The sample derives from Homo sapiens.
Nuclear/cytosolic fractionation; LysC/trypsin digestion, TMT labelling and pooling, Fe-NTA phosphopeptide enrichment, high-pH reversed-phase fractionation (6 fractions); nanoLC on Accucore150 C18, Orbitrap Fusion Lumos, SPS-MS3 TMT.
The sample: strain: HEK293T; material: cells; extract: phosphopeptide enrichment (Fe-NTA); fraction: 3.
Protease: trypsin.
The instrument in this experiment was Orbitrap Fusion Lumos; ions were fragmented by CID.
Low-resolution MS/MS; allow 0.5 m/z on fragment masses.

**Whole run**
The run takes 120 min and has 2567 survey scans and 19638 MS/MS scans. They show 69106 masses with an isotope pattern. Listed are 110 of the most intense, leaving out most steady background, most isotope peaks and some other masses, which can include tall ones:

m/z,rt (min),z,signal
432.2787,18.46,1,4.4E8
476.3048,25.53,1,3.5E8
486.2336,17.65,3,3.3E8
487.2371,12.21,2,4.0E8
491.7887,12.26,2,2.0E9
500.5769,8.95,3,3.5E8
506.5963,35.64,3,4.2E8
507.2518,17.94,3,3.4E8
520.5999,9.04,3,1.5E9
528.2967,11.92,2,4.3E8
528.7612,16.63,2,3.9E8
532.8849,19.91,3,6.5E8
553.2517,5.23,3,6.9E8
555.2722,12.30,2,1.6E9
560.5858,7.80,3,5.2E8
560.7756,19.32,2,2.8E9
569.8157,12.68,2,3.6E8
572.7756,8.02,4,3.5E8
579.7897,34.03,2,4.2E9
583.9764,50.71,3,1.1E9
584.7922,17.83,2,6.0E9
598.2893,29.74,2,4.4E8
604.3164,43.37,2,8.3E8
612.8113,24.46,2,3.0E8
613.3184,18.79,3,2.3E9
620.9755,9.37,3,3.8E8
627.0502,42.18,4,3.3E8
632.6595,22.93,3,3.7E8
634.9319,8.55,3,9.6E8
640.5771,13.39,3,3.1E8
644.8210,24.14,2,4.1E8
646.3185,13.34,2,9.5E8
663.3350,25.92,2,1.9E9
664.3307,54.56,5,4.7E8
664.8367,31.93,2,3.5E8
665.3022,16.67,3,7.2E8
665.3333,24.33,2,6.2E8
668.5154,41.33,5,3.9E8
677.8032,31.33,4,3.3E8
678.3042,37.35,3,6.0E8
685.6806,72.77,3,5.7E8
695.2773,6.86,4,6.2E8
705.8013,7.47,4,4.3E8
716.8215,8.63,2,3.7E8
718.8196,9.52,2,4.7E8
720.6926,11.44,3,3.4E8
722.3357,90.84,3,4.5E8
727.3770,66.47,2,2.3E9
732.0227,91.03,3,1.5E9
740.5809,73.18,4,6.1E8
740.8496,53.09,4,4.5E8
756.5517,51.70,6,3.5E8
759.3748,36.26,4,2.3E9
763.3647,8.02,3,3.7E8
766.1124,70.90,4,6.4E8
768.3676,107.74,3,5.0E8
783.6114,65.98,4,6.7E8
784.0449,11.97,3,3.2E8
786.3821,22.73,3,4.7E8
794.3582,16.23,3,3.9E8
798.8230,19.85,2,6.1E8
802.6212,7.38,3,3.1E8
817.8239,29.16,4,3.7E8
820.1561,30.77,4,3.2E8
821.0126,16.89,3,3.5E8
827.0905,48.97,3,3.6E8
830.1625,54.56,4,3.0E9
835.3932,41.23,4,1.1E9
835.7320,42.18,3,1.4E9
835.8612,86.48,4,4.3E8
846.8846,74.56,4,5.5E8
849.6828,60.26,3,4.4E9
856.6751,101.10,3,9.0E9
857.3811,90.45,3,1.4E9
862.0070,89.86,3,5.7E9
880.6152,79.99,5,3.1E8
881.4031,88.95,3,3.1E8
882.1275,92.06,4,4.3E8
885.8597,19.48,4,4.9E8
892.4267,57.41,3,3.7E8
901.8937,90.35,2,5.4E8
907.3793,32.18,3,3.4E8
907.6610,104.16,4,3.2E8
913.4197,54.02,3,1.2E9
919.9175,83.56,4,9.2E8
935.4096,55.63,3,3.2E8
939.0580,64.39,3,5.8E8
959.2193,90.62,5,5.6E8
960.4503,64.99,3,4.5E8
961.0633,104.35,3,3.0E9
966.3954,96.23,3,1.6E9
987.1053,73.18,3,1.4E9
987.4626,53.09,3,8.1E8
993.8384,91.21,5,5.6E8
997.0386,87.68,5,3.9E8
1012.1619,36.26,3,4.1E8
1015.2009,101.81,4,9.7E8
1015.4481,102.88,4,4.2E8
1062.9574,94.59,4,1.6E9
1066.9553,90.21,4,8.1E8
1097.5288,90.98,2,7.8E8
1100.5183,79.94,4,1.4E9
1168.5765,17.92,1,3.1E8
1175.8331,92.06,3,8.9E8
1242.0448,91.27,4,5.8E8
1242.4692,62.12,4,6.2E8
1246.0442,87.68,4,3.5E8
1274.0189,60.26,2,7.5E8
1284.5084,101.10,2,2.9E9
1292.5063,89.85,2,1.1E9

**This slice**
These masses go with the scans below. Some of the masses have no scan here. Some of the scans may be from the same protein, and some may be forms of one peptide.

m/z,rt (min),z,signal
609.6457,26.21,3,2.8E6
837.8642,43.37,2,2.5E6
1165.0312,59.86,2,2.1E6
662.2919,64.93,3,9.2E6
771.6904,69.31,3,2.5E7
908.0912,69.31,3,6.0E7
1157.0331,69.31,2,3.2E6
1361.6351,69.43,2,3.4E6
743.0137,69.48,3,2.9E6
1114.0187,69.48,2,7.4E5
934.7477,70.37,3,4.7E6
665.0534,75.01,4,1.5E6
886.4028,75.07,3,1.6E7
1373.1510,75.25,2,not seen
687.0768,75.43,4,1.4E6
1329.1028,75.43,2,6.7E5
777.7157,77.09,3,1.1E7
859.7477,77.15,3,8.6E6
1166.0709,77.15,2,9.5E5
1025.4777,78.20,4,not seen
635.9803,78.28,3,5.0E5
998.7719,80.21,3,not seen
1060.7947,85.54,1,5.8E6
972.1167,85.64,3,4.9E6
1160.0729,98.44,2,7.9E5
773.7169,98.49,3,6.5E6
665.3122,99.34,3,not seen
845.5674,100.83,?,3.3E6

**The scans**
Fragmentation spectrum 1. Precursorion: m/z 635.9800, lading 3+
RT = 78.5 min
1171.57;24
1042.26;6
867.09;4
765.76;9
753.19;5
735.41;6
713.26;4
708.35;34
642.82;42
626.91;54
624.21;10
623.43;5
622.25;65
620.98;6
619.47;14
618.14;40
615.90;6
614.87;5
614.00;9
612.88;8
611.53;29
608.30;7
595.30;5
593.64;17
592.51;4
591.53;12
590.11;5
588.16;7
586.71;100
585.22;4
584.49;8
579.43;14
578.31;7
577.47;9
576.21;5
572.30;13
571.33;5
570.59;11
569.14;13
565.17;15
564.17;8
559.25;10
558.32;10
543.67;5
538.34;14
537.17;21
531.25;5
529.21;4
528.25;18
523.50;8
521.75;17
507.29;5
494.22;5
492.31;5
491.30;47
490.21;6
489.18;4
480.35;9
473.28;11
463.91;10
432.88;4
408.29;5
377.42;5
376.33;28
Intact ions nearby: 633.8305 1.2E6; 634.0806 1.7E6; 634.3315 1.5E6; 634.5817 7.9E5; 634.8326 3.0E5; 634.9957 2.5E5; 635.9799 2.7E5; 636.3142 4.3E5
ID: [+229.1629]-T[+79.9663]TNSSLEEIMDK[+229.1629] (0.35); or [+229.1629]-TT[+79.9663]NSSLEEIMDK[+229.1629] (0.25); or [+229.1629]-TTNSS[+79.9663]LEEIMDK[+229.1629] (0.25); or [+229.1629]-TTNS[+79.9663]SLEEIMDK[+229.1629] (0.15)
Too few site-determining ions to place the modification firmly.
Source protein: Intermembrane lipid transfer protein VPS13C (VPS13C, Q709C8)
Ion assignments, assuming the first:
b8^2	586.71
y3	622.25
y2	491.30
b9^2	642.82
b10^2	708.35
y1	376.33
b8	1171.57
b8-H3PO4^2	537.17
b3-H3PO4	528.25
b7^2	521.75
b8-H2O^2	577.47
b11^2	765.76
b3-H2O	608.30
y4	735.41
b2-H2O	494.22
y1 isotope	377.42
y2 isotope	492.31
b6-H3PO4^2	408.29
y3 isotope	623.43
b3-H3PO4 isotope	529.21
y5^2	432.88
b4	713.26

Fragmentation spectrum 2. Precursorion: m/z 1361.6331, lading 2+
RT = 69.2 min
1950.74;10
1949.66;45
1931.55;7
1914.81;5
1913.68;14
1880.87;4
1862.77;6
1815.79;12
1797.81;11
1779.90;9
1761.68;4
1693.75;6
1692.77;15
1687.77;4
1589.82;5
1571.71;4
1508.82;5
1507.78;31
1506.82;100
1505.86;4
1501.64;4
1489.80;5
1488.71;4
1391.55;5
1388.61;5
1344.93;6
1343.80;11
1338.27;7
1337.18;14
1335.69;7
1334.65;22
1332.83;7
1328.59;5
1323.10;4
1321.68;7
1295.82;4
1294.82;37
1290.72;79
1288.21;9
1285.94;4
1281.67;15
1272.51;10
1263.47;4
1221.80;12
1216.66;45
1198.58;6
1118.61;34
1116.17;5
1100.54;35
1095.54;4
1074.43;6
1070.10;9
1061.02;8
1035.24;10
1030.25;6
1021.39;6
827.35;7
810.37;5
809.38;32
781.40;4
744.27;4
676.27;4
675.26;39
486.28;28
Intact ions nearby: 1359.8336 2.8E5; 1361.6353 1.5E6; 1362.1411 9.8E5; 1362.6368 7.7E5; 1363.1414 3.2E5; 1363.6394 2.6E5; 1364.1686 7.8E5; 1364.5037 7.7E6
ID: [+229.1629]-QQPPEPEWIGDGESTS[+79.9663]PSDK[+229.1629] (0.95)
Source protein: ATP-binding cassette sub-family F member 1 (ABCF1, Q8NE71)
Ion assignments:
b11	1506.82
y11-H3PO4	1290.72
b16-H3PO4	1949.66
y9	1216.66
y4	675.26
y9-H3PO4	1118.61
b5	809.38
b11 isotope	1507.78
b2	486.28
b9	1334.65
b13	1692.77
y15	1913.68
y15-H3PO4	1815.79
b8	1221.80
b16-H3PO4 isotope	1950.74
b7	1035.24
b14	1779.90
y18-H3PO4^2	1070.10
b9 isotope	1335.69
b15-H2O	1862.77
y7	1030.25
y9-H2O	1198.58
b13 isotope	1693.75
b10	1391.55
b11-NH3	1489.80
y11	1388.61
y15 isotope	1914.81
y13-H3PO4	1589.82
b5 isotope	810.37
y4 isotope	676.27
y5-H3PO4	744.27
y13	1687.77
b14-H2O	1761.68
b15	1880.87
a5	781.40
b11-H2O	1488.71
y12	1501.64

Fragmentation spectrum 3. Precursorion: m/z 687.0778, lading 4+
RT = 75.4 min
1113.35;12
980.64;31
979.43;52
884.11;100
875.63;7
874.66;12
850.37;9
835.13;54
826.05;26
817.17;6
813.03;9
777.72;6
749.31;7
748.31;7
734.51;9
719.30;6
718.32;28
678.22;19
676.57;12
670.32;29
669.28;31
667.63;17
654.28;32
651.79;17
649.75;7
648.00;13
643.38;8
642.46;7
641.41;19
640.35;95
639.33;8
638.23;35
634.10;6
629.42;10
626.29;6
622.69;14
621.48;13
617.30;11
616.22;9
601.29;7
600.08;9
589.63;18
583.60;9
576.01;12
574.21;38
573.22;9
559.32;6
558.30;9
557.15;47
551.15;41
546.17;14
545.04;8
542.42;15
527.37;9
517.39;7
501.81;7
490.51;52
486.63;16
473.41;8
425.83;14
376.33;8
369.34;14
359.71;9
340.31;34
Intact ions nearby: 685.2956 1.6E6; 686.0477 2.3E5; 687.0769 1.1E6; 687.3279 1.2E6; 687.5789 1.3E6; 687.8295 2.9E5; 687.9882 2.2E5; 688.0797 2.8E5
ID: [+229.1629]-EPALPLEPDSGGNTS[+79.9663]PGVTANGEAR (0.70); or [+229.1629]-EPALPLEPDS[+79.9663]GGNTSPGVTANGEAR (0.15); or [+229.1629]-EPALPLEPDSGGNT[+79.9663]SPGVTANGEAR (0.15)
Too few site-determining ions to place the modification firmly.
Source protein: Rho guanine nucleotide exchange factor 2 (ARHGEF2, Q92974)
Ion assignments, assuming the first:
y18^2	884.11
b4	640.35
y17^2 or y18-H3PO4^2	835.13
b7	979.43
y7	718.32
b4 isotope	641.41
y5	546.17
y6	617.30
y15^2	734.51
b6	850.37
b3	527.37
y7^2	359.71
y16^2	777.72

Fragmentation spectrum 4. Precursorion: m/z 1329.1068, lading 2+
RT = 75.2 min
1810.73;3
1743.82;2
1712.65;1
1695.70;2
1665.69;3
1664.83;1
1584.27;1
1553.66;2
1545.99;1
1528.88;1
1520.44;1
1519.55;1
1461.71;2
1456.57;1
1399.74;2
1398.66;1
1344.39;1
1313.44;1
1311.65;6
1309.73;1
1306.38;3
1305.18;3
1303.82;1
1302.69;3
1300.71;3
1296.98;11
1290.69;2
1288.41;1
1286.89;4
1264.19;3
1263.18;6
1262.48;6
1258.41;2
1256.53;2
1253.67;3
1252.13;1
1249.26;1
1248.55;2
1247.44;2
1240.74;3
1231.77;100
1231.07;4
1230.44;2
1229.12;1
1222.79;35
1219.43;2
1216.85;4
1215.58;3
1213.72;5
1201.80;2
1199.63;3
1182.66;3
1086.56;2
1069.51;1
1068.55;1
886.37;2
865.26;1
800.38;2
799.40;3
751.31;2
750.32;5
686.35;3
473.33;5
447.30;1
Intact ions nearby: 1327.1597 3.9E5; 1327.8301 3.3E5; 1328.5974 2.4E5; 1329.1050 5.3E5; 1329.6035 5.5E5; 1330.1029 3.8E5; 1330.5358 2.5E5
ID: [+229.1629]-ASQGLLSSIENS[+79.9663]ES[+79.9663]DSSEAK[+229.1629] (0.40); or [+229.1629]-ASQGLLSSIENSES[+79.9663]DS[+79.9663]SEAK[+229.1629] (0.20); or [+229.1629]-ASQGLLSSIENSES[+79.9663]DSS[+79.9663]EAK[+229.1629] (0.15); or [+229.1629]-ASQGLLSS[+79.9663]IENSES[+79.9663]DSSEAK[+229.1629] (0.05)
Too few site-determining ions to place the modification firmly.
Source protein: Telomere-associated protein RIF1 (RIF1, Q5UIP0), if the peptide is right
Ion assignments, assuming the first:
b11-H2O	1311.65
y5	750.32
b6	799.40
b10	1215.58
b5	686.35
y5 isotope	751.31
b6 isotope	800.38
y9-H3PO4	1230.44
y10-H3PO4	1344.39
b12-H3PO4	1398.66

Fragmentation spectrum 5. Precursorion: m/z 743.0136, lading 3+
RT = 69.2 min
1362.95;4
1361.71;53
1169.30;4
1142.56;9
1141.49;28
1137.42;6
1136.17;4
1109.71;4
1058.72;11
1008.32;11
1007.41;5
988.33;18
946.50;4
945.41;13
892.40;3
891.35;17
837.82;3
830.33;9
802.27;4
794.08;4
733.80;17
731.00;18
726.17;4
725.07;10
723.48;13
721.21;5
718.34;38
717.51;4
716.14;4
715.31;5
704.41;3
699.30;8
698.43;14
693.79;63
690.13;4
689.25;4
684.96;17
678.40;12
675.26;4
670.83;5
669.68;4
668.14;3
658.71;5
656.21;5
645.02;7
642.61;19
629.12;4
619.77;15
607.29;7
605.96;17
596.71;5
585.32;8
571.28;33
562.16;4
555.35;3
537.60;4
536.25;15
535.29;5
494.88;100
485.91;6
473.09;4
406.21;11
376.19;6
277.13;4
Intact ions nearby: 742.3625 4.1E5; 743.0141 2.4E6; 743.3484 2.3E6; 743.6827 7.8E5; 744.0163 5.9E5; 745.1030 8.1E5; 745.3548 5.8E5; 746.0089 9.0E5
ID: [+229.1629]-SVDALDDLT[+79.9663]PPSTAESGSR (0.99)
Source protein: Lipolysis-stimulated lipoprotein receptor (LSR, Q86X29)
Ion assignments:
y10^2	494.88
b9-H3PO4^2	571.28
b9-H3PO4	1141.49
y10	988.33
y9	891.35
y6	605.96
y11-H3PO4^2	536.25
b10-H3PO4^2	619.77
b7	945.41
y4	406.21
b8	1058.72
b9-H3PO4 isotope	1142.56
b6	830.33
y11^2	585.32
y5	535.29
b5	715.31
b7 isotope	946.50
y7-H2O	689.25
y11	1169.30
b11^2	717.51
b14-H2O^2	837.82
y9 isotope	892.40

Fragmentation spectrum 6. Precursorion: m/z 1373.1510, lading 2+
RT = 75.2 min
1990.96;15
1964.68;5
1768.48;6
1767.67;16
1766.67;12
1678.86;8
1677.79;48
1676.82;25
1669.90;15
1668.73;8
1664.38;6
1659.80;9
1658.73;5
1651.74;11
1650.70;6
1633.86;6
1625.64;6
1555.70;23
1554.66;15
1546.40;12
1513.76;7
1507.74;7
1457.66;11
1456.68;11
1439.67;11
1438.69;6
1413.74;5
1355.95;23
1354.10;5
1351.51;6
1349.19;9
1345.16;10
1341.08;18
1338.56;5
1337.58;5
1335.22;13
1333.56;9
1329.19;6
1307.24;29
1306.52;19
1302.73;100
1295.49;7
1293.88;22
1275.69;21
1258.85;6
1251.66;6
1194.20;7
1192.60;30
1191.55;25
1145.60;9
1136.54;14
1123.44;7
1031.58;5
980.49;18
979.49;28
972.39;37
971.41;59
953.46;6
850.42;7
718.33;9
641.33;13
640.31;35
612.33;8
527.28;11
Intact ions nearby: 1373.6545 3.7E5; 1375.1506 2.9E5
ID: [+229.1629]-EPALPLEPDSGGNTS[+79.9663]PGVTANGEAR (0.80); or [+229.1629]-EPALPLEPDSGGNT[+79.9663]SPGVTANGEAR (0.05)
Too few site-determining ions to place the modification firmly.
Source protein: Rho guanine nucleotide exchange factor 2 (ARHGEF2, Q92974)
Ion assignments, assuming the first:
y10	971.41
y10 isotope	972.39
b4	640.31
b7	979.49
b15-H3PO4	1676.82
b9	1191.55
b7 isotope	980.49
y16	1554.66
y23-H2O^2	1136.54
b4 isotope	641.33
y18	1766.67
y16-H3PO4 isotope	1457.66
b3	527.28
y16-H3PO4	1456.68
y7	718.33
y23^2	1145.60
a4	612.33
y18-H3PO4	1668.73
y24^2	1194.20
b6	850.42
y10-H2O	953.46

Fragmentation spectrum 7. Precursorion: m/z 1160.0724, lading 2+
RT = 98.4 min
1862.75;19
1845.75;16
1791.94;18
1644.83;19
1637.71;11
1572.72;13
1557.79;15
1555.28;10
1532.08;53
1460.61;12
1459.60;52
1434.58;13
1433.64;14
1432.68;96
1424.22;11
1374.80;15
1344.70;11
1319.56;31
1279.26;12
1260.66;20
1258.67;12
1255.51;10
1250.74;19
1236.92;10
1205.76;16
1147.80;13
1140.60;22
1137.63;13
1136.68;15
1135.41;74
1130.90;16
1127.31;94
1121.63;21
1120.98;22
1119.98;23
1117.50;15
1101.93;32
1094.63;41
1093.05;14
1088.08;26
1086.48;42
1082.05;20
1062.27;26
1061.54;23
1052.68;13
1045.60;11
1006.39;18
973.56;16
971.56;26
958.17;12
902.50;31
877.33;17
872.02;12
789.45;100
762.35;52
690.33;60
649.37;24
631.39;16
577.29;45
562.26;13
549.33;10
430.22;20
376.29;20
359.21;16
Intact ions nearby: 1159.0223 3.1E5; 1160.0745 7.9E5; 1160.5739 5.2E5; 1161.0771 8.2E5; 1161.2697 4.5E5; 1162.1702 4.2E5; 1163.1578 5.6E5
ID: [+229.1629]-EAFLVLS[+79.9663]DEEDISGEK[+229.1629] (0.99)
Source protein: Activating transcription factor 7-interacting protein 1 (ATF7IP, Q6VMQ6)
Ion assignments:
b5	789.45
y11-H3PO4	1432.68
y8	1135.41
b4	690.33
y5	762.35
b11-H3PO4	1459.60
b3	577.29
b8-H3PO4	1086.48
y10-H3PO4	1319.56
b6	902.50
b7-H3PO4	971.56
y4	649.37
b2	430.22
y1	376.29
y13-H3PO4	1644.83
y14-H3PO4	1791.94
y7	1006.39
y6	877.33
y4-H2O	631.39
b1	359.21
y8-H2O	1117.50
b11	1557.79
y11-H3PO4 isotope	1433.64
y3	562.26
b12-H3PO4	1572.72
b11-H3PO4 isotope	1460.61
y13^2	872.02
b10-H3PO4	1344.70
a3	549.33

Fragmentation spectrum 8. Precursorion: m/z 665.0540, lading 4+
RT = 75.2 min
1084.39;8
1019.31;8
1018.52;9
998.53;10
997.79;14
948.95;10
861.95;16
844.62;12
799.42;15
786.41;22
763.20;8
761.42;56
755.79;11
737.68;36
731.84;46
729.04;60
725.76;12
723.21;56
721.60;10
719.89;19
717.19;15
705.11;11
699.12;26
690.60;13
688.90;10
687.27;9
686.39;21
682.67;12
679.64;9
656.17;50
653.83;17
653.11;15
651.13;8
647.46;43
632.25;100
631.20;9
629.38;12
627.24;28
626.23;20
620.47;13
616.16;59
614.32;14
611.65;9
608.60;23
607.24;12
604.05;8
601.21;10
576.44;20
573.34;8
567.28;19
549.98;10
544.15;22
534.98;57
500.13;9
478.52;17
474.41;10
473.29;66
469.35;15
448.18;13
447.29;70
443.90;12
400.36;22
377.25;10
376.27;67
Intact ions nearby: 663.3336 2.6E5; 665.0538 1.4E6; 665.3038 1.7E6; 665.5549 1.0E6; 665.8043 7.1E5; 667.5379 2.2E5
ID: [+229.1629]-ASQGLLSS[+79.9663]IENSESDS[+79.9663]SEAK[+229.1629] (0.10); or [+229.1629]-ASQGLLSS[+79.9663]IENSES[+79.9663]DSSEAK[+229.1629] (0.10); or [+229.1629]-ASQGLLSSIENS[+79.9663]ESDS[+79.9663]SEAK[+229.1629] (0.10); or [+229.1629]-ASQGLLSS[+79.9663]IENS[+79.9663]ESDSSEAK[+229.1629] (0.10)
Too few site-determining ions to place the modification firmly.
Source protein: Telomere-associated protein RIF1 (RIF1, Q5UIP0), if the peptide is right
Ion assignments, assuming the first:
y2	447.29
y1	376.27
y6^2	473.29
b5	686.39
y3	576.44
b6	799.42
y2 isotope	448.18
b16-H3PO4^2	948.95
y1 isotope	377.25
b5 isotope	687.27
b4	573.34

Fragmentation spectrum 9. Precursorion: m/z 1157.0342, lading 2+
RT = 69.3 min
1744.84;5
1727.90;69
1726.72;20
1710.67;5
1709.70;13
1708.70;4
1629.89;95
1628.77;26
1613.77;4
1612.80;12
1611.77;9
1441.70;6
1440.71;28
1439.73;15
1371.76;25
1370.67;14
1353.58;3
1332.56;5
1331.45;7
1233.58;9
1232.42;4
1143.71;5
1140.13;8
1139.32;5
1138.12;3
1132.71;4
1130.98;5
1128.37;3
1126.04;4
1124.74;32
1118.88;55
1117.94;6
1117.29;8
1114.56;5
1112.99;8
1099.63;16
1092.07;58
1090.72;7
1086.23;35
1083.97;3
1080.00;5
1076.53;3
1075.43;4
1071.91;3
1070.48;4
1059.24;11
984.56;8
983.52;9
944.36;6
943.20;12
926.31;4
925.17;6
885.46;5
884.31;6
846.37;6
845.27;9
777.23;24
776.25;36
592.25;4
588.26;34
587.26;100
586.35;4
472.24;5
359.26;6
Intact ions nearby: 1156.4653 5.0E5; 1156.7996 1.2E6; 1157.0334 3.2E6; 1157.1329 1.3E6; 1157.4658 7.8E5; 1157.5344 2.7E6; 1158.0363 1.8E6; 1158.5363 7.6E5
ID: [+229.1629]-ELDPSLVSANDS[+79.9663]PSGMQTR (0.90); or [+229.1629]-ELDPSLVSANDSPS[+79.9663]GMQTR (0.05)
Too few site-determining ions to place the modification firmly.
Source protein: Telomere-associated protein RIF1 (RIF1, Q5UIP0)
Ion assignments, assuming the first:
b3	587.26
y15	1629.89
y7	776.25
b3 isotope	588.26
y16-H3PO4	1628.77
y16	1726.72
b12-H3PO4	1439.73
b11	1370.67
y16-NH3	1709.70
y8	943.20
b7	983.52
y8-H3PO4	845.27
y13-H3PO4	1331.45
y8 isotope	944.36
b1	359.26
b2	472.24
y13-H3PO4 isotope	1332.56
y16-NH3 isotope	1710.67
y5	592.25
y12-H3PO4	1232.42
y16-H2O	1708.70
b8	1070.48
b11-NH3	1353.58

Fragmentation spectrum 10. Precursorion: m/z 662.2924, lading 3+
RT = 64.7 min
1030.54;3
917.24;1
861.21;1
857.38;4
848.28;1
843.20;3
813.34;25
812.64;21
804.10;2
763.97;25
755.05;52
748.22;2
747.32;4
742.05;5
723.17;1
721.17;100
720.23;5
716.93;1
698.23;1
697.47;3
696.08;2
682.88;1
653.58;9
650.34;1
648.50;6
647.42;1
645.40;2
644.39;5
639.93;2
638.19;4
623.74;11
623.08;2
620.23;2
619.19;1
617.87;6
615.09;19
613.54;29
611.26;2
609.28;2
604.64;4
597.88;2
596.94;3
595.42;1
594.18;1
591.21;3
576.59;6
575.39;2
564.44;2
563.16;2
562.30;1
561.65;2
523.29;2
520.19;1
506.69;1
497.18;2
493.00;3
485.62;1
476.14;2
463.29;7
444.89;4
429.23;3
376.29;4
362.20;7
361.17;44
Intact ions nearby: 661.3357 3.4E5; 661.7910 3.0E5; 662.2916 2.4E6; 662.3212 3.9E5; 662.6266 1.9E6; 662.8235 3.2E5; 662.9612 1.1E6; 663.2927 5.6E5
ID: [+229.1629]-AMSEVTS[+79.9663]LHEDDWR (0.95)
Source protein: Lipolysis-stimulated lipoprotein receptor (LSR, Q86X29)
Ion assignments:
b11^2	755.05
y2	361.17
b12^2	813.34
b12-H3PO4^2	763.97
y2 isotope	362.20
y5	720.23
y6	857.38
b5	747.32
y4	591.21
y6^2	429.23
b8-H3PO4	1030.54
b5 isotope	748.22

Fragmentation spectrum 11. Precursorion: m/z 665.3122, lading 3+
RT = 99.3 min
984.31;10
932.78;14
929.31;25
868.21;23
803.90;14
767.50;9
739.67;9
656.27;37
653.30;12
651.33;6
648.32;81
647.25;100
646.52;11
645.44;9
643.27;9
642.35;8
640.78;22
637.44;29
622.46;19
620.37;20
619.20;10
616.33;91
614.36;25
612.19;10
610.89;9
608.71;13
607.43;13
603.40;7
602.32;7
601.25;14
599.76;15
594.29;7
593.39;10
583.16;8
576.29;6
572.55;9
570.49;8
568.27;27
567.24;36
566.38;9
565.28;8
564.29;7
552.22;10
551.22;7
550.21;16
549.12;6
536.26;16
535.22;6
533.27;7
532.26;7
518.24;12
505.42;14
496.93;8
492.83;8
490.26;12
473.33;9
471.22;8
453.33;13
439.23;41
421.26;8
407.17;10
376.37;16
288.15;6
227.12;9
ID: [+229.1629]-S[+79.9663]MEDLVNEFDEK[+229.1629] (0.90)
Source protein: Fasciculation and elongation protein zeta-1 (FEZ1, Q99689)
Ion assignments:
b8^2	614.36
y3	620.37
y1	376.37
y2	505.42
b6	984.31
y8^2	612.19
y4	767.50
b8-H3PO4^2	565.28
b6^2	492.83

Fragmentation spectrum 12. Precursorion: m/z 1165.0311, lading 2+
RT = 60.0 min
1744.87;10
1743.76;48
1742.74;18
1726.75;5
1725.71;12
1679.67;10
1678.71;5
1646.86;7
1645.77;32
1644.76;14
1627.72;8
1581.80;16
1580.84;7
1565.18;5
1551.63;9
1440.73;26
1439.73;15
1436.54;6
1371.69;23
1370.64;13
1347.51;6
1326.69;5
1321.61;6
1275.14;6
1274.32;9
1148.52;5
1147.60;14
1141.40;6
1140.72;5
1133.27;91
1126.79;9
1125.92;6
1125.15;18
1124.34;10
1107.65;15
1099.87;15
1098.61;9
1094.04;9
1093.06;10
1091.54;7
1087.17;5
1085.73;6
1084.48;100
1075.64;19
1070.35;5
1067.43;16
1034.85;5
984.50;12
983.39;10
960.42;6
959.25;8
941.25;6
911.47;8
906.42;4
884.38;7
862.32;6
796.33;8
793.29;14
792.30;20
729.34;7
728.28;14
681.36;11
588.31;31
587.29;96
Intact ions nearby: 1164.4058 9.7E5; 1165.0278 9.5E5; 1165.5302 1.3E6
Against scan 9, this peptide measures about 15.99 Da heavier. Recurring here: that scan's b3, b7 and b11. Shifted by that mass: scan 9's y7 to 792.30, y8 to 959.25, y15 to 1645.77, y16 to 1742.74.
ID: [+229.1629]-ELDPSLVSANDS[+79.9663]PSGM[+15.9949]QTR (0.70); or [+229.1629]-ELDPSLVSANDSPS[+79.9663]GM[+15.9949]QTR (0.15)
Too few site-determining ions to place the modification firmly.
Source protein: Telomere-associated protein RIF1 (RIF1, Q5UIP0)
Ion assignments, assuming the first:
b3	587.29
y15	1645.77
b3 isotope	588.31
y7	792.30
y16	1742.74
b12-H3PO4	1439.73
y16-H3PO4	1644.76
b11	1370.64
y16-NH3	1725.71
b7	983.39
y15-H2O	1627.72
y8	959.25
b6	884.38
y15 isotope	1646.86
y8 isotope	960.42
y8-H2O	941.25
y13-H3PO4	1347.51
y16-NH3 isotope	1726.75

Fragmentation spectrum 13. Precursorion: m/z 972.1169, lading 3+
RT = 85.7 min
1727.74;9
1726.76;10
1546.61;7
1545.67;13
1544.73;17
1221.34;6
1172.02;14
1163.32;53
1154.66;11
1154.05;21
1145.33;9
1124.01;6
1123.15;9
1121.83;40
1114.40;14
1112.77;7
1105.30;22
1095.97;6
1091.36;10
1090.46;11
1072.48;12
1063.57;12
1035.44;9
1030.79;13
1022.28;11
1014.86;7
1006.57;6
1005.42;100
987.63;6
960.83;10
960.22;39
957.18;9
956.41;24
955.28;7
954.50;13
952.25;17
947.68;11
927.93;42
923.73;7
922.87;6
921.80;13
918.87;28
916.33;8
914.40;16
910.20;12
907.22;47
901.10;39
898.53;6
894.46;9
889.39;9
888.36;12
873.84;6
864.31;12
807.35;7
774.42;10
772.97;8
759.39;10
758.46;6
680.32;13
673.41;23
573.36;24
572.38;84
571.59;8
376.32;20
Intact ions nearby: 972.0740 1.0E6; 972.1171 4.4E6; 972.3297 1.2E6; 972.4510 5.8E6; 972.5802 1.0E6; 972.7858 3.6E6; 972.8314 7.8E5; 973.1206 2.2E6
ID: [+229.1629]-EVATEEFNS[+79.9663]DIS[+79.9663]LSDNTTPVK[+229.1629] (0.80)
Source protein: Telomere-associated protein RIF1 (RIF1, Q5UIP0), if the peptide is right
Ion assignments:
y3	572.38
b18-H2O^2	1163.32
b14-H3PO4^2	907.22
b17^2	1121.83
b14^2	956.41
y3 isotope	573.36
y4	673.41
y1	376.32
b11	1544.73
b18^2 or b19-H3PO4^2	1172.02
b11 isotope	1545.67
b17-H3PO4^2 or y8-H2O	1072.48
b13-H3PO4^2	864.31
b6 or y6	888.36
b14-H2O^2	947.68
y8	1090.46
b16-H3PO4^2	1022.28
b13-H3PO4	1726.76
b5	759.39
y5	774.42
b13-H3PO4 isotope	1727.74
b7	1035.44
b18-H3PO4^2	1123.15
b11^2	772.97
b12-H3PO4^2	807.35
b20-H3PO4^2	1221.34

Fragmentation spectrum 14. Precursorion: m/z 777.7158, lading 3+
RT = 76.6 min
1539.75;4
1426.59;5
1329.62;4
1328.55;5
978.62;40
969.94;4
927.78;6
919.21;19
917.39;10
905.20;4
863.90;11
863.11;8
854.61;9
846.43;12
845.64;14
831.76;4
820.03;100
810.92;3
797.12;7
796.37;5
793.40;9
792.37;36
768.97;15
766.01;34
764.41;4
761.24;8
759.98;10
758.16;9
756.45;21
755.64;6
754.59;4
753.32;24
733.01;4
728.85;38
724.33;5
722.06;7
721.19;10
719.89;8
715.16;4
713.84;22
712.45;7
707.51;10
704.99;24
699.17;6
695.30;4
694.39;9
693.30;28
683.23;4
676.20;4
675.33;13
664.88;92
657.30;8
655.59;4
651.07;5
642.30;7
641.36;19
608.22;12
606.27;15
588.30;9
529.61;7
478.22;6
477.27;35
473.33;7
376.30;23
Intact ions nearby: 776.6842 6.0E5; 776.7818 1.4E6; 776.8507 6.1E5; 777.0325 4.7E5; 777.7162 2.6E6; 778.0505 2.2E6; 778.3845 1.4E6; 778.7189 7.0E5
ID: [+229.1629]-EDNDTINDS[+79.9663]LIVSETK[+229.1629] (0.90); or [+229.1629]-EDNDT[+79.9663]INDSLIVSETK[+229.1629] (0.10)
Too few site-determining ions to place the modification firmly.
Source protein: Telomere-associated protein RIF1 (RIF1, Q5UIP0)
Ion assignments, assuming the first:
b12^2	820.03
b10-H3PO4^2	664.88
b15^2	978.62
y5	792.37
y2	477.27
y12-H3PO4^2	766.01
y4	693.30
b10-H2O^2	704.99
y1	376.30
b10^2	713.84
y3	606.27
y4-H2O	675.33
b9-H3PO4^2	608.22
b11-H3PO4^2	721.19
b6	917.39
y5 isotope	793.40
y3-H2O or b3	588.30
b13-H2O^2	854.61
y4 isotope	694.39
b11-H2O^2	761.24
b9^2	657.30
y2 isotope	478.22
b14^2	927.78
b10-H3PO4	1328.55
b10	1426.59
b10-H3PO4 isotope	1329.62
y11^2	764.41
y4-H2O isotope	676.20
b12-H2O^2	810.92

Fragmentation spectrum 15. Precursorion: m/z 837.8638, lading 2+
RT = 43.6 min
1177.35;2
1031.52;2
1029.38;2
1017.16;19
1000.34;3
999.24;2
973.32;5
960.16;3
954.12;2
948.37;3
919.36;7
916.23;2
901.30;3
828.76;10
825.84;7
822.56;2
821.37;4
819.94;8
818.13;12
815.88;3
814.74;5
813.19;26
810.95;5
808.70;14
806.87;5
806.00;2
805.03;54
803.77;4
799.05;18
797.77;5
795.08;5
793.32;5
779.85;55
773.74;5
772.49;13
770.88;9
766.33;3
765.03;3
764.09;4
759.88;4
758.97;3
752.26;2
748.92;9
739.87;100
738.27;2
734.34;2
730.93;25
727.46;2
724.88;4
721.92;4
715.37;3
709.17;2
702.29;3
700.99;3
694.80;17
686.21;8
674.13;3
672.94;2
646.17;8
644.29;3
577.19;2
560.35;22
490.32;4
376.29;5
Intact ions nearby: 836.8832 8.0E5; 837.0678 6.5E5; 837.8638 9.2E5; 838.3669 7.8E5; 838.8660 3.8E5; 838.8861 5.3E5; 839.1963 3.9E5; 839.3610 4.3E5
ID: [+229.1629]-MESS[+79.9663]FGS[+79.9663]PSK[+229.1629] (0.85); or [+229.1629]-MES[+79.9663]SFGS[+79.9663]PSK[+229.1629] (0.05)
Too few site-determining ions to place the modification firmly.
Source protein: Activating transcription factor 7-interacting protein 1 (ATF7IP, Q6VMQ6)
Ion assignments, assuming the first:
y3	560.35
b7-H3PO4	1017.16
p-H2O^2	828.76
b4-H3PO4	646.17
y1	376.29
b5-H3PO4	793.32
b2	490.32
y7-H3PO4	1000.34
y5-H2O	766.33
b6	948.37
y4	727.46
b3	577.19

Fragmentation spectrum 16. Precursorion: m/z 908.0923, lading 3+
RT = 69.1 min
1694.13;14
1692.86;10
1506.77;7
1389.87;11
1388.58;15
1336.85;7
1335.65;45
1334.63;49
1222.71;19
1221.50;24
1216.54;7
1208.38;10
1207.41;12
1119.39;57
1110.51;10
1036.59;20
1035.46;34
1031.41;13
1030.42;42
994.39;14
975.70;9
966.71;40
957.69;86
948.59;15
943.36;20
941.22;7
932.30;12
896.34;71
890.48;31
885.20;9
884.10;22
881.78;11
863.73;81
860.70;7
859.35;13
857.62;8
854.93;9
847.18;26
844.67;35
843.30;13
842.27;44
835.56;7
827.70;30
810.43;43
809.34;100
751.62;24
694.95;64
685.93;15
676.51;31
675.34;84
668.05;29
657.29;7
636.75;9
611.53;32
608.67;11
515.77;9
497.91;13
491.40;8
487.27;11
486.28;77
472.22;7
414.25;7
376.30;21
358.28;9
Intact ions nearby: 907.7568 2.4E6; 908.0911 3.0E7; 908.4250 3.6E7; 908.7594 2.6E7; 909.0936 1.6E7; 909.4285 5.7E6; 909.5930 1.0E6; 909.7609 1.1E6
Same neutral mass as scan 2, at another charge and at about the same time. Recurring here: scan 2's b8, b9, b11, b13, y4, y7, y9 and y11.
ID: [+229.1629]-QQPPEPEWIGDGESTS[+79.9663]PSDK[+229.1629] (0.95)
Source protein: ATP-binding cassette sub-family F member 1 (ABCF1, Q8NE71)
Ion assignments:
b5	809.34
y15^2	957.69
y4	675.34
b2	486.28
y11^2	694.95
y18^2	1119.39
b9	1334.63
b9 isotope	1335.65
y5	842.27
b5 isotope	810.43
y7	1030.42
y13^2	844.67
b7	1035.46
b14^2	890.48
y4 isotope	676.51
b13^2	847.18
b8	1221.50
y12^2	751.62
y1	376.30
y6	943.36
b7 isotope	1036.59
y11	1388.58
y11-H2O^2	685.93
y15-H2O^2	948.59
y7 isotope	1031.41
y5 isotope	843.30
y9^2	608.67
b2 isotope	487.27
b13	1692.86
b16-H3PO4^2	975.70
y7^2	515.77
b1 or y1-H2O	358.28
y2	491.40
b11	1506.77
y6^2	472.22
y13-H2O^2	835.56
b15^2	941.22
y9	1216.54

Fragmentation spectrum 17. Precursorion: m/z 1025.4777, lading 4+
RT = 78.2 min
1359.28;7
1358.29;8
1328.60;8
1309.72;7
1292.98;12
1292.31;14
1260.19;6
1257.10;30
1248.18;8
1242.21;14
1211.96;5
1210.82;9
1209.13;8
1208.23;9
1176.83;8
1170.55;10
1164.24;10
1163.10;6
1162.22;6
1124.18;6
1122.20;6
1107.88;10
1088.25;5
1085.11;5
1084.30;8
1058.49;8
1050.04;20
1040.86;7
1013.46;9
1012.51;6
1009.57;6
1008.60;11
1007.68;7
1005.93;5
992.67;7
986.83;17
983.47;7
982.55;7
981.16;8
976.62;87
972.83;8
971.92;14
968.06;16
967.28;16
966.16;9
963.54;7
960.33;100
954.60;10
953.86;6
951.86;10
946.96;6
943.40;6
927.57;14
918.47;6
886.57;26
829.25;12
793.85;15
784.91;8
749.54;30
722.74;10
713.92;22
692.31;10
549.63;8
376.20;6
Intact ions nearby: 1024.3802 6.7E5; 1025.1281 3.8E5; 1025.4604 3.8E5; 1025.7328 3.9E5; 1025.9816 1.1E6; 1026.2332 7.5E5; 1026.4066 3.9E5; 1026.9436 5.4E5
ID: [+229.1629]-LNAQTEISEQTAAGELDGGNDVS[+79.9663]DLHSSEETNTK[+229.1629] (0.25); or [+229.1629]-LNAQTEISEQTAAGELDGGNDVSDLHSS[+79.9663]EETNTK[+229.1629] (0.20); or [+229.1629]-LNAQTEISEQTAAGELDGGNDVSDLHS[+79.9663]SEETNTK[+229.1629] (0.15); or [+229.1629]-LNAQTEISEQTAAGELDGGNDVSDLHSSEETNT[+79.9663]K[+229.1629] (0.15)
Too few site-determining ions to place the modification firmly.
Source protein: Telomere-associated protein RIF1 (RIF1, Q5UIP0), if the peptide is right
Ion assignments, assuming the first:
y21^2 or b23-H3PO4^2	1257.10
b6	886.57
y17^2	1050.04
y22^2	1292.98
y19^2	1164.24
y18^2	1107.88
y4	692.31
y21-H3PO4^2	1208.23
b7-NH3	982.55
y1	376.20

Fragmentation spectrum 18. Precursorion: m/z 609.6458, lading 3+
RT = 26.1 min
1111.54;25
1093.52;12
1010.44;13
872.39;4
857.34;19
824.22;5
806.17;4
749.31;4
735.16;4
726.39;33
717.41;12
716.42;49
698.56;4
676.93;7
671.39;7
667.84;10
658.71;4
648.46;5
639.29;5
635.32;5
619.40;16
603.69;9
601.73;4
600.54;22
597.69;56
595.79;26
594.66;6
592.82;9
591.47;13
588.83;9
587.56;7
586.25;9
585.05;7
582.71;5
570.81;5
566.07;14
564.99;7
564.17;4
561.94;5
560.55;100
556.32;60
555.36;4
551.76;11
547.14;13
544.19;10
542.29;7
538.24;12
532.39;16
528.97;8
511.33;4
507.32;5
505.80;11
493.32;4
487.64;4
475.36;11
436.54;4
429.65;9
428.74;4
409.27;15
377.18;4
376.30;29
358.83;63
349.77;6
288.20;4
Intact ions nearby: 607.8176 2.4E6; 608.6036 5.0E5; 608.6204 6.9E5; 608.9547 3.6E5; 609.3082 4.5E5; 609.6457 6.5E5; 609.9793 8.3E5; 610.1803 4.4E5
ID: [+229.1629]-AS[+79.9663]PSTAGETPSGVK[+229.1629] (0.80); or [+229.1629]-ASPS[+79.9663]TAGETPSGVK[+229.1629] (0.15)
Too few site-determining ions to place the modification firmly.
Source protein: Translation initiation factor eIF2B subunit delta (EIF2B4, Q9UI10)
Ion assignments, assuming the first:
y5^2	358.83
b9^2	556.32
y5	716.42
b13^2 or b6-H3PO4	726.39
y1	376.30
b10-H2O^2	595.79
b9	1111.54
y3	532.39
y4	619.40
y6^2	409.27
b8	1010.44
b9-H2O	1093.52
y5 isotope	717.41
y9^2	538.24
b8^2	505.80
y2	475.36
b12-H2O^2	667.84
y10^2	588.83
p-H2O^3	603.69
y12-H2O^2	671.39
b12^2	676.93
b11^2	648.46
b9-H3PO4^2	507.32
b11-H2O^2	639.29
y8-H2O^2	493.32
y1 isotope	377.18

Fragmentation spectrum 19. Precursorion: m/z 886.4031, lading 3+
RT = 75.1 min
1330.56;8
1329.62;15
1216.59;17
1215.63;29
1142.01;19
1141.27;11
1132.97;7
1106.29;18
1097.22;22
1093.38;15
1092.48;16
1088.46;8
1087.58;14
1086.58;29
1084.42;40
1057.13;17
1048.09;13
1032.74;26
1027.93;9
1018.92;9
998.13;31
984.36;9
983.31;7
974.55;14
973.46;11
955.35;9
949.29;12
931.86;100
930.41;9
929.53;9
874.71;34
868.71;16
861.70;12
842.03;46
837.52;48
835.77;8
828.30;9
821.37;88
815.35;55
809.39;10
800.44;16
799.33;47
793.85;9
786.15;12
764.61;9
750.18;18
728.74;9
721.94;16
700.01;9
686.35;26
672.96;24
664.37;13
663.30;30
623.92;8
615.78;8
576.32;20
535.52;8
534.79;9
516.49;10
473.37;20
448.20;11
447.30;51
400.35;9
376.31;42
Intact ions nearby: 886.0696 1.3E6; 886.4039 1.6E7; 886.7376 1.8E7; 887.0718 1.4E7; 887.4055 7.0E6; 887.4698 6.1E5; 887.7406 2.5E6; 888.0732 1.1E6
ID: [+229.1629]-ASQGLLSSIENS[+79.9663]ES[+79.9663]DSSEAK[+229.1629] (0.65); or [+229.1629]-ASQGLLSSIENS[+79.9663]ESDS[+79.9663]SEAK[+229.1629] (0.30)
Too few site-determining ions to place the modification firmly.
Source protein: Telomere-associated protein RIF1 (RIF1, Q5UIP0)
Ion assignments, assuming the first:
y2	447.30
y13-H3PO4^2	837.52
b6	799.33
y1	376.31
b16^2	998.13
y4	663.30
b10	1215.63
b9	1086.58
b5	686.35
y10-H3PO4^2	672.96
y3	576.32
b10 isotope	1216.59
b18-H3PO4^2	1057.13
y10^2	721.94
b6 isotope	800.44
b19-H3PO4^2	1092.48
b11	1329.62
b9 isotope	1087.58
y4 isotope	664.37
y11^2	786.15
b8	973.46
y2 isotope	448.20
y12-H3PO4^2	793.85
b13-H3PO4^2	764.61
b12-H3PO4^2	700.01
y9-H3PO4^2	615.78
b11 isotope	1330.56

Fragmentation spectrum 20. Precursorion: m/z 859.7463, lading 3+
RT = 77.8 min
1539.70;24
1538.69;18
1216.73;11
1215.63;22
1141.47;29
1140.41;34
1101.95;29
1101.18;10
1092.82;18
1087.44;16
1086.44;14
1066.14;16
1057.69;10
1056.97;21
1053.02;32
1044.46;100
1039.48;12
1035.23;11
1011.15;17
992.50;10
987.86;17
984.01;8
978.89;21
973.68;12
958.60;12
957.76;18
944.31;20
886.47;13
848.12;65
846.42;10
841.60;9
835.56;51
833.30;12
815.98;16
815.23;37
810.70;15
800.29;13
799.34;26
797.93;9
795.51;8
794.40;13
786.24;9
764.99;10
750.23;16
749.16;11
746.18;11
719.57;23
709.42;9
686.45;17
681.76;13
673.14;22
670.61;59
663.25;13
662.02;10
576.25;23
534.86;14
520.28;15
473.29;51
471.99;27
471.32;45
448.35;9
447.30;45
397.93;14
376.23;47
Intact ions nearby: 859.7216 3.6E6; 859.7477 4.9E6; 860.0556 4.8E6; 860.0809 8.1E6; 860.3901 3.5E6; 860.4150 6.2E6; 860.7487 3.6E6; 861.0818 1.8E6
ID: [+229.1629]-ASQGLLSSIENS[+79.9663]ESDSSEAK[+229.1629] (0.55); or [+229.1629]-ASQGLLSSIENSES[+79.9663]DSSEAK[+229.1629] (0.35); or [+229.1629]-ASQGLLSSIENSESDS[+79.9663]SEAK[+229.1629] (0.05)
Too few site-determining ions to place the modification firmly.
Source protein: Telomere-associated protein RIF1 (RIF1, Q5UIP0)
Ion assignments, assuming the first:
b14-H2O^2	848.12
y1	376.23
y2	447.30
b19^2	1101.95
b6	799.34
y3	576.25
b10	1215.63
b18-H2O^2	1056.97
b16^2	957.76
b5	686.45
b18^2	1066.14
y4	663.25
y10^2	681.76
b7	886.47
b6 isotope	800.29
b12^2	749.16
y11^2	746.18
b10 isotope	1216.73
b17-H2O^2	992.50
y13^2	846.42
y2 isotope	448.35

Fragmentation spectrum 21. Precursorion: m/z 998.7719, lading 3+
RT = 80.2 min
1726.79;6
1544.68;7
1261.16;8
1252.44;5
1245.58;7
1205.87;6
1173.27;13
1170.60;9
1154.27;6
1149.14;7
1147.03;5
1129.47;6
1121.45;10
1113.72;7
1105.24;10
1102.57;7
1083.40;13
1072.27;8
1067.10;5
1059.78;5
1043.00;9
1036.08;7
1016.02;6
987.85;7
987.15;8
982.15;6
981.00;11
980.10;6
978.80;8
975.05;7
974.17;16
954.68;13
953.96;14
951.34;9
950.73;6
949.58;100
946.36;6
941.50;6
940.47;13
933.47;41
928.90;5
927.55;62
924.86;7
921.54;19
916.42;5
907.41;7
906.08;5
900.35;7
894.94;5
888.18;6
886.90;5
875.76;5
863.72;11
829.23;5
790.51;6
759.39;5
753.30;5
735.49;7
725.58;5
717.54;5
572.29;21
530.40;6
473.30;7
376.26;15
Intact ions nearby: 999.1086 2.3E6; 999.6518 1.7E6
ID: [+229.1629]-EVATEEFNS[+79.9663]DIS[+79.9663]LSDNTT[+79.9663]PVK[+229.1629] (0.55); or [+229.1629]-EVATEEFNS[+79.9663]DISLSDNT[+79.9663]T[+79.9663]PVK[+229.1629] (0.10); or [+229.1629]-EVATEEFNS[+79.9663]DISLS[+79.9663]DNTT[+79.9663]PVK[+229.1629] (0.05); or [+229.1629]-EVAT[+79.9663]EEFNSDIS[+79.9663]LSDNTT[+79.9663]PVK[+229.1629] (0.05)
Too few site-determining ions to place the modification firmly.
Source protein: Telomere-associated protein RIF1 (RIF1, Q5UIP0), if the peptide is right
Ion assignments, assuming the first:
y3	572.29
y1	376.26
y7	1083.40
b13-H3PO4^2	863.72
b17^2 or a8	1121.45
y8	1170.60
y6-NH3	951.34
b11	1544.68
b14-H3PO4^2	907.41
y4-H2O	735.49
b13-H3PO4	1726.79
b5	759.39
y4	753.30

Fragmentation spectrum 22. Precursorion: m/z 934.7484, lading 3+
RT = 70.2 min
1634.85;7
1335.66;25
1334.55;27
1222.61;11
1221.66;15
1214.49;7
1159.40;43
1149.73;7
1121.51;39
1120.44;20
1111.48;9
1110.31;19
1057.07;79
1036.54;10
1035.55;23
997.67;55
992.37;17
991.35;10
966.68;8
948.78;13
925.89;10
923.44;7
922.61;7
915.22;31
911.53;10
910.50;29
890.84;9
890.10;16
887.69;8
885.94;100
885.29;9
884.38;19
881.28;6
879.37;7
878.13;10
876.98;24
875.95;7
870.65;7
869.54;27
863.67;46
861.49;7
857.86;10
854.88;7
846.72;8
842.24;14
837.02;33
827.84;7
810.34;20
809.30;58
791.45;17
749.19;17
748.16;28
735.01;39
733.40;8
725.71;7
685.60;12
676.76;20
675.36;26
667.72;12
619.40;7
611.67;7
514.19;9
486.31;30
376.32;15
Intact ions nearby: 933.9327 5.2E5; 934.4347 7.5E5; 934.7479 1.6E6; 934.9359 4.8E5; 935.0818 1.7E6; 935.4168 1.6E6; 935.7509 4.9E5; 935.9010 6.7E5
Relative to scan 16, this peptide measures about 79.97 Da heavier. Recurring here: scan 16's b5, b7, b8, b9, b13^2, y1, y4 and y5. Shifted by that mass, divided by the ion's charge: scan 16's y11^2 to 735.01, y13^2 to 884.38, y15^2 to 997.67, y18^2 to 1159.40.
ID: [+229.1629]-QQPPEPEWIGDGES[+79.9663]TS[+79.9663]PSDK[+229.1629] (0.50); or [+229.1629]-QQPPEPEWIGDGEST[+79.9663]S[+79.9663]PSDK[+229.1629] (0.45)
Too few site-determining ions to place the modification firmly.
Source protein: ATP-binding cassette sub-family F member 1 (ABCF1, Q8NE71)
Ion assignments, assuming the first:
b5	809.30
y15^2	997.67
y18^2	1159.40
y11^2	735.01
b2	486.31
b9	1334.55
y4	675.36
b9 isotope	1335.66
b7	1035.55
b5 isotope	810.34
y7 or y17^2	1110.31
y13^2	884.38
y12^2 or b5-H2O	791.45
y1	376.32
b8	1221.66
y5	842.24
y14^2	948.78
b8 isotope	1222.61
b7 isotope	1036.54
b13^2	846.72
y11-H2O^2	725.71
b14-H3PO4^2	881.28

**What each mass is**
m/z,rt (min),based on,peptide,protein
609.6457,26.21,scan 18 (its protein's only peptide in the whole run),[+229.1629]-AS[+79.9663]PSTAGETPSGVK[+229.1629] (site uncertain),EIF2B4 (rests on one peptide)
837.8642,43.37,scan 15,[+229.1629]-MESS[+79.9663]FGS[+79.9663]PSK[+229.1629] (site uncertain),ATF7IP
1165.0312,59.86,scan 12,[+229.1629]-ELDPSLVSANDS[+79.9663]PSGM[+15.9949]QTR (site uncertain),RIF1
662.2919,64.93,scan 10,[+229.1629]-AMSEVTS[+79.9663]LHEDDWR,LSR
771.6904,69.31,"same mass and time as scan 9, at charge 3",[+229.1629]-ELDPSLVSANDS[+79.9663]PSGMQTR (site uncertain),RIF1
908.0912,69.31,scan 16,[+229.1629]-QQPPEPEWIGDGESTS[+79.9663]PSDK[+229.1629],ABCF1
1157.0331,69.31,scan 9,[+229.1629]-ELDPSLVSANDS[+79.9663]PSGMQTR (site uncertain),RIF1
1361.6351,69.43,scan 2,[+229.1629]-QQPPEPEWIGDGESTS[+79.9663]PSDK[+229.1629],ABCF1
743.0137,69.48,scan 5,[+229.1629]-SVDALDDLT[+79.9663]PPSTAESGSR,LSR
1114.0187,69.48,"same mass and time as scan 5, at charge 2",[+229.1629]-SVDALDDLT[+79.9663]PPSTAESGSR,LSR
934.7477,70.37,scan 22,[+229.1629]-QQPPEPEWIGDGES[+79.9663]TS[+79.9663]PSDK[+229.1629] (site uncertain),ABCF1
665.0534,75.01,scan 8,[+229.1629]-ASQGLLSS[+79.9663]IENSESDS[+79.9663]SEAK[+229.1629] (only a guess),"RIF1, if the peptide is right"
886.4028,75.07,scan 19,[+229.1629]-ASQGLLSSIENS[+79.9663]ES[+79.9663]DSSEAK[+229.1629] (site uncertain),RIF1
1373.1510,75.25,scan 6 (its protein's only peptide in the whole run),[+229.1629]-EPALPLEPDSGGNTS[+79.9663]PGVTANGEAR (site uncertain),ARHGEF2 (rests on one peptide)
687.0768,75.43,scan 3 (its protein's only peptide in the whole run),[+229.1629]-EPALPLEPDSGGNTS[+79.9663]PGVTANGEAR (site uncertain),ARHGEF2 (rests on one peptide)
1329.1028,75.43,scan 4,[+229.1629]-ASQGLLSSIENS[+79.9663]ES[+79.9663]DSSEAK[+229.1629] (only a guess),"RIF1, if the peptide is right"
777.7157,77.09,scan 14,[+229.1629]-EDNDTINDS[+79.9663]LIVSETK[+229.1629] (site uncertain),RIF1
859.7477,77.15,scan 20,[+229.1629]-ASQGLLSSIENS[+79.9663]ESDSSEAK[+229.1629] (site uncertain),RIF1
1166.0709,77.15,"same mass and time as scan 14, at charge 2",[+229.1629]-EDNDTINDS[+79.9663]LIVSETK[+229.1629] (site uncertain),RIF1
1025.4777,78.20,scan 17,[+229.1629]-LNAQTEISEQTAAGELDGGNDVS[+79.9663]DLHSSEETNTK[+229.1629] (only a guess),"RIF1, if the peptide is right"
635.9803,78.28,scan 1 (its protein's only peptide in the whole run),[+229.1629]-T[+79.9663]TNSSLEEIMDK[+229.1629] (site uncertain),VPS13C (rests on one peptide)
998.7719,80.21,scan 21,[+229.1629]-EVATEEFNS[+79.9663]DIS[+79.9663]LSDNTT[+79.9663]PVK[+229.1629] (uncertain),"RIF1, if the peptide is right"
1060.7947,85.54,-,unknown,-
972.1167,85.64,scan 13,[+229.1629]-EVATEEFNS[+79.9663]DIS[+79.9663]LSDNTTPVK[+229.1629] (uncertain),"RIF1, if the peptide is right"
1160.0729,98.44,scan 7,[+229.1629]-EAFLVLS[+79.9663]DEEDISGEK[+229.1629],ATF7IP
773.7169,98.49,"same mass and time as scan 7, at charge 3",[+229.1629]-EAFLVLS[+79.9663]DEEDISGEK[+229.1629],ATF7IP
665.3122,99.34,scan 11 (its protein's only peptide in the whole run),[+229.1629]-S[+79.9663]MEDLVNEFDEK[+229.1629],FEZ1 (rests on one peptide)
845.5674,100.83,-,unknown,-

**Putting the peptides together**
- Scans 5 and 10: 2 peptides of Lipolysis-stimulated lipoprotein receptor (LSR, Q86X29). These scans cover residues 430-443 and 493-511 of its 649 residues.
- Scans 7 and 15: 2 peptides of Activating transcription factor 7-interacting protein 1 (ATF7IP, Q6VMQ6). These scans cover residues 471-480 and 490-505 of its 1270 residues.
- Scans 9, 12, 14, 19 and 20: 3 peptides of Telomere-associated protein RIF1 (RIF1, Q5UIP0). These scans cover residues 1541-1560, 1802-1817 and 2150-2168 of its 2472 residues. Scans 4, 8, 13, 17 and 21 may belong here too.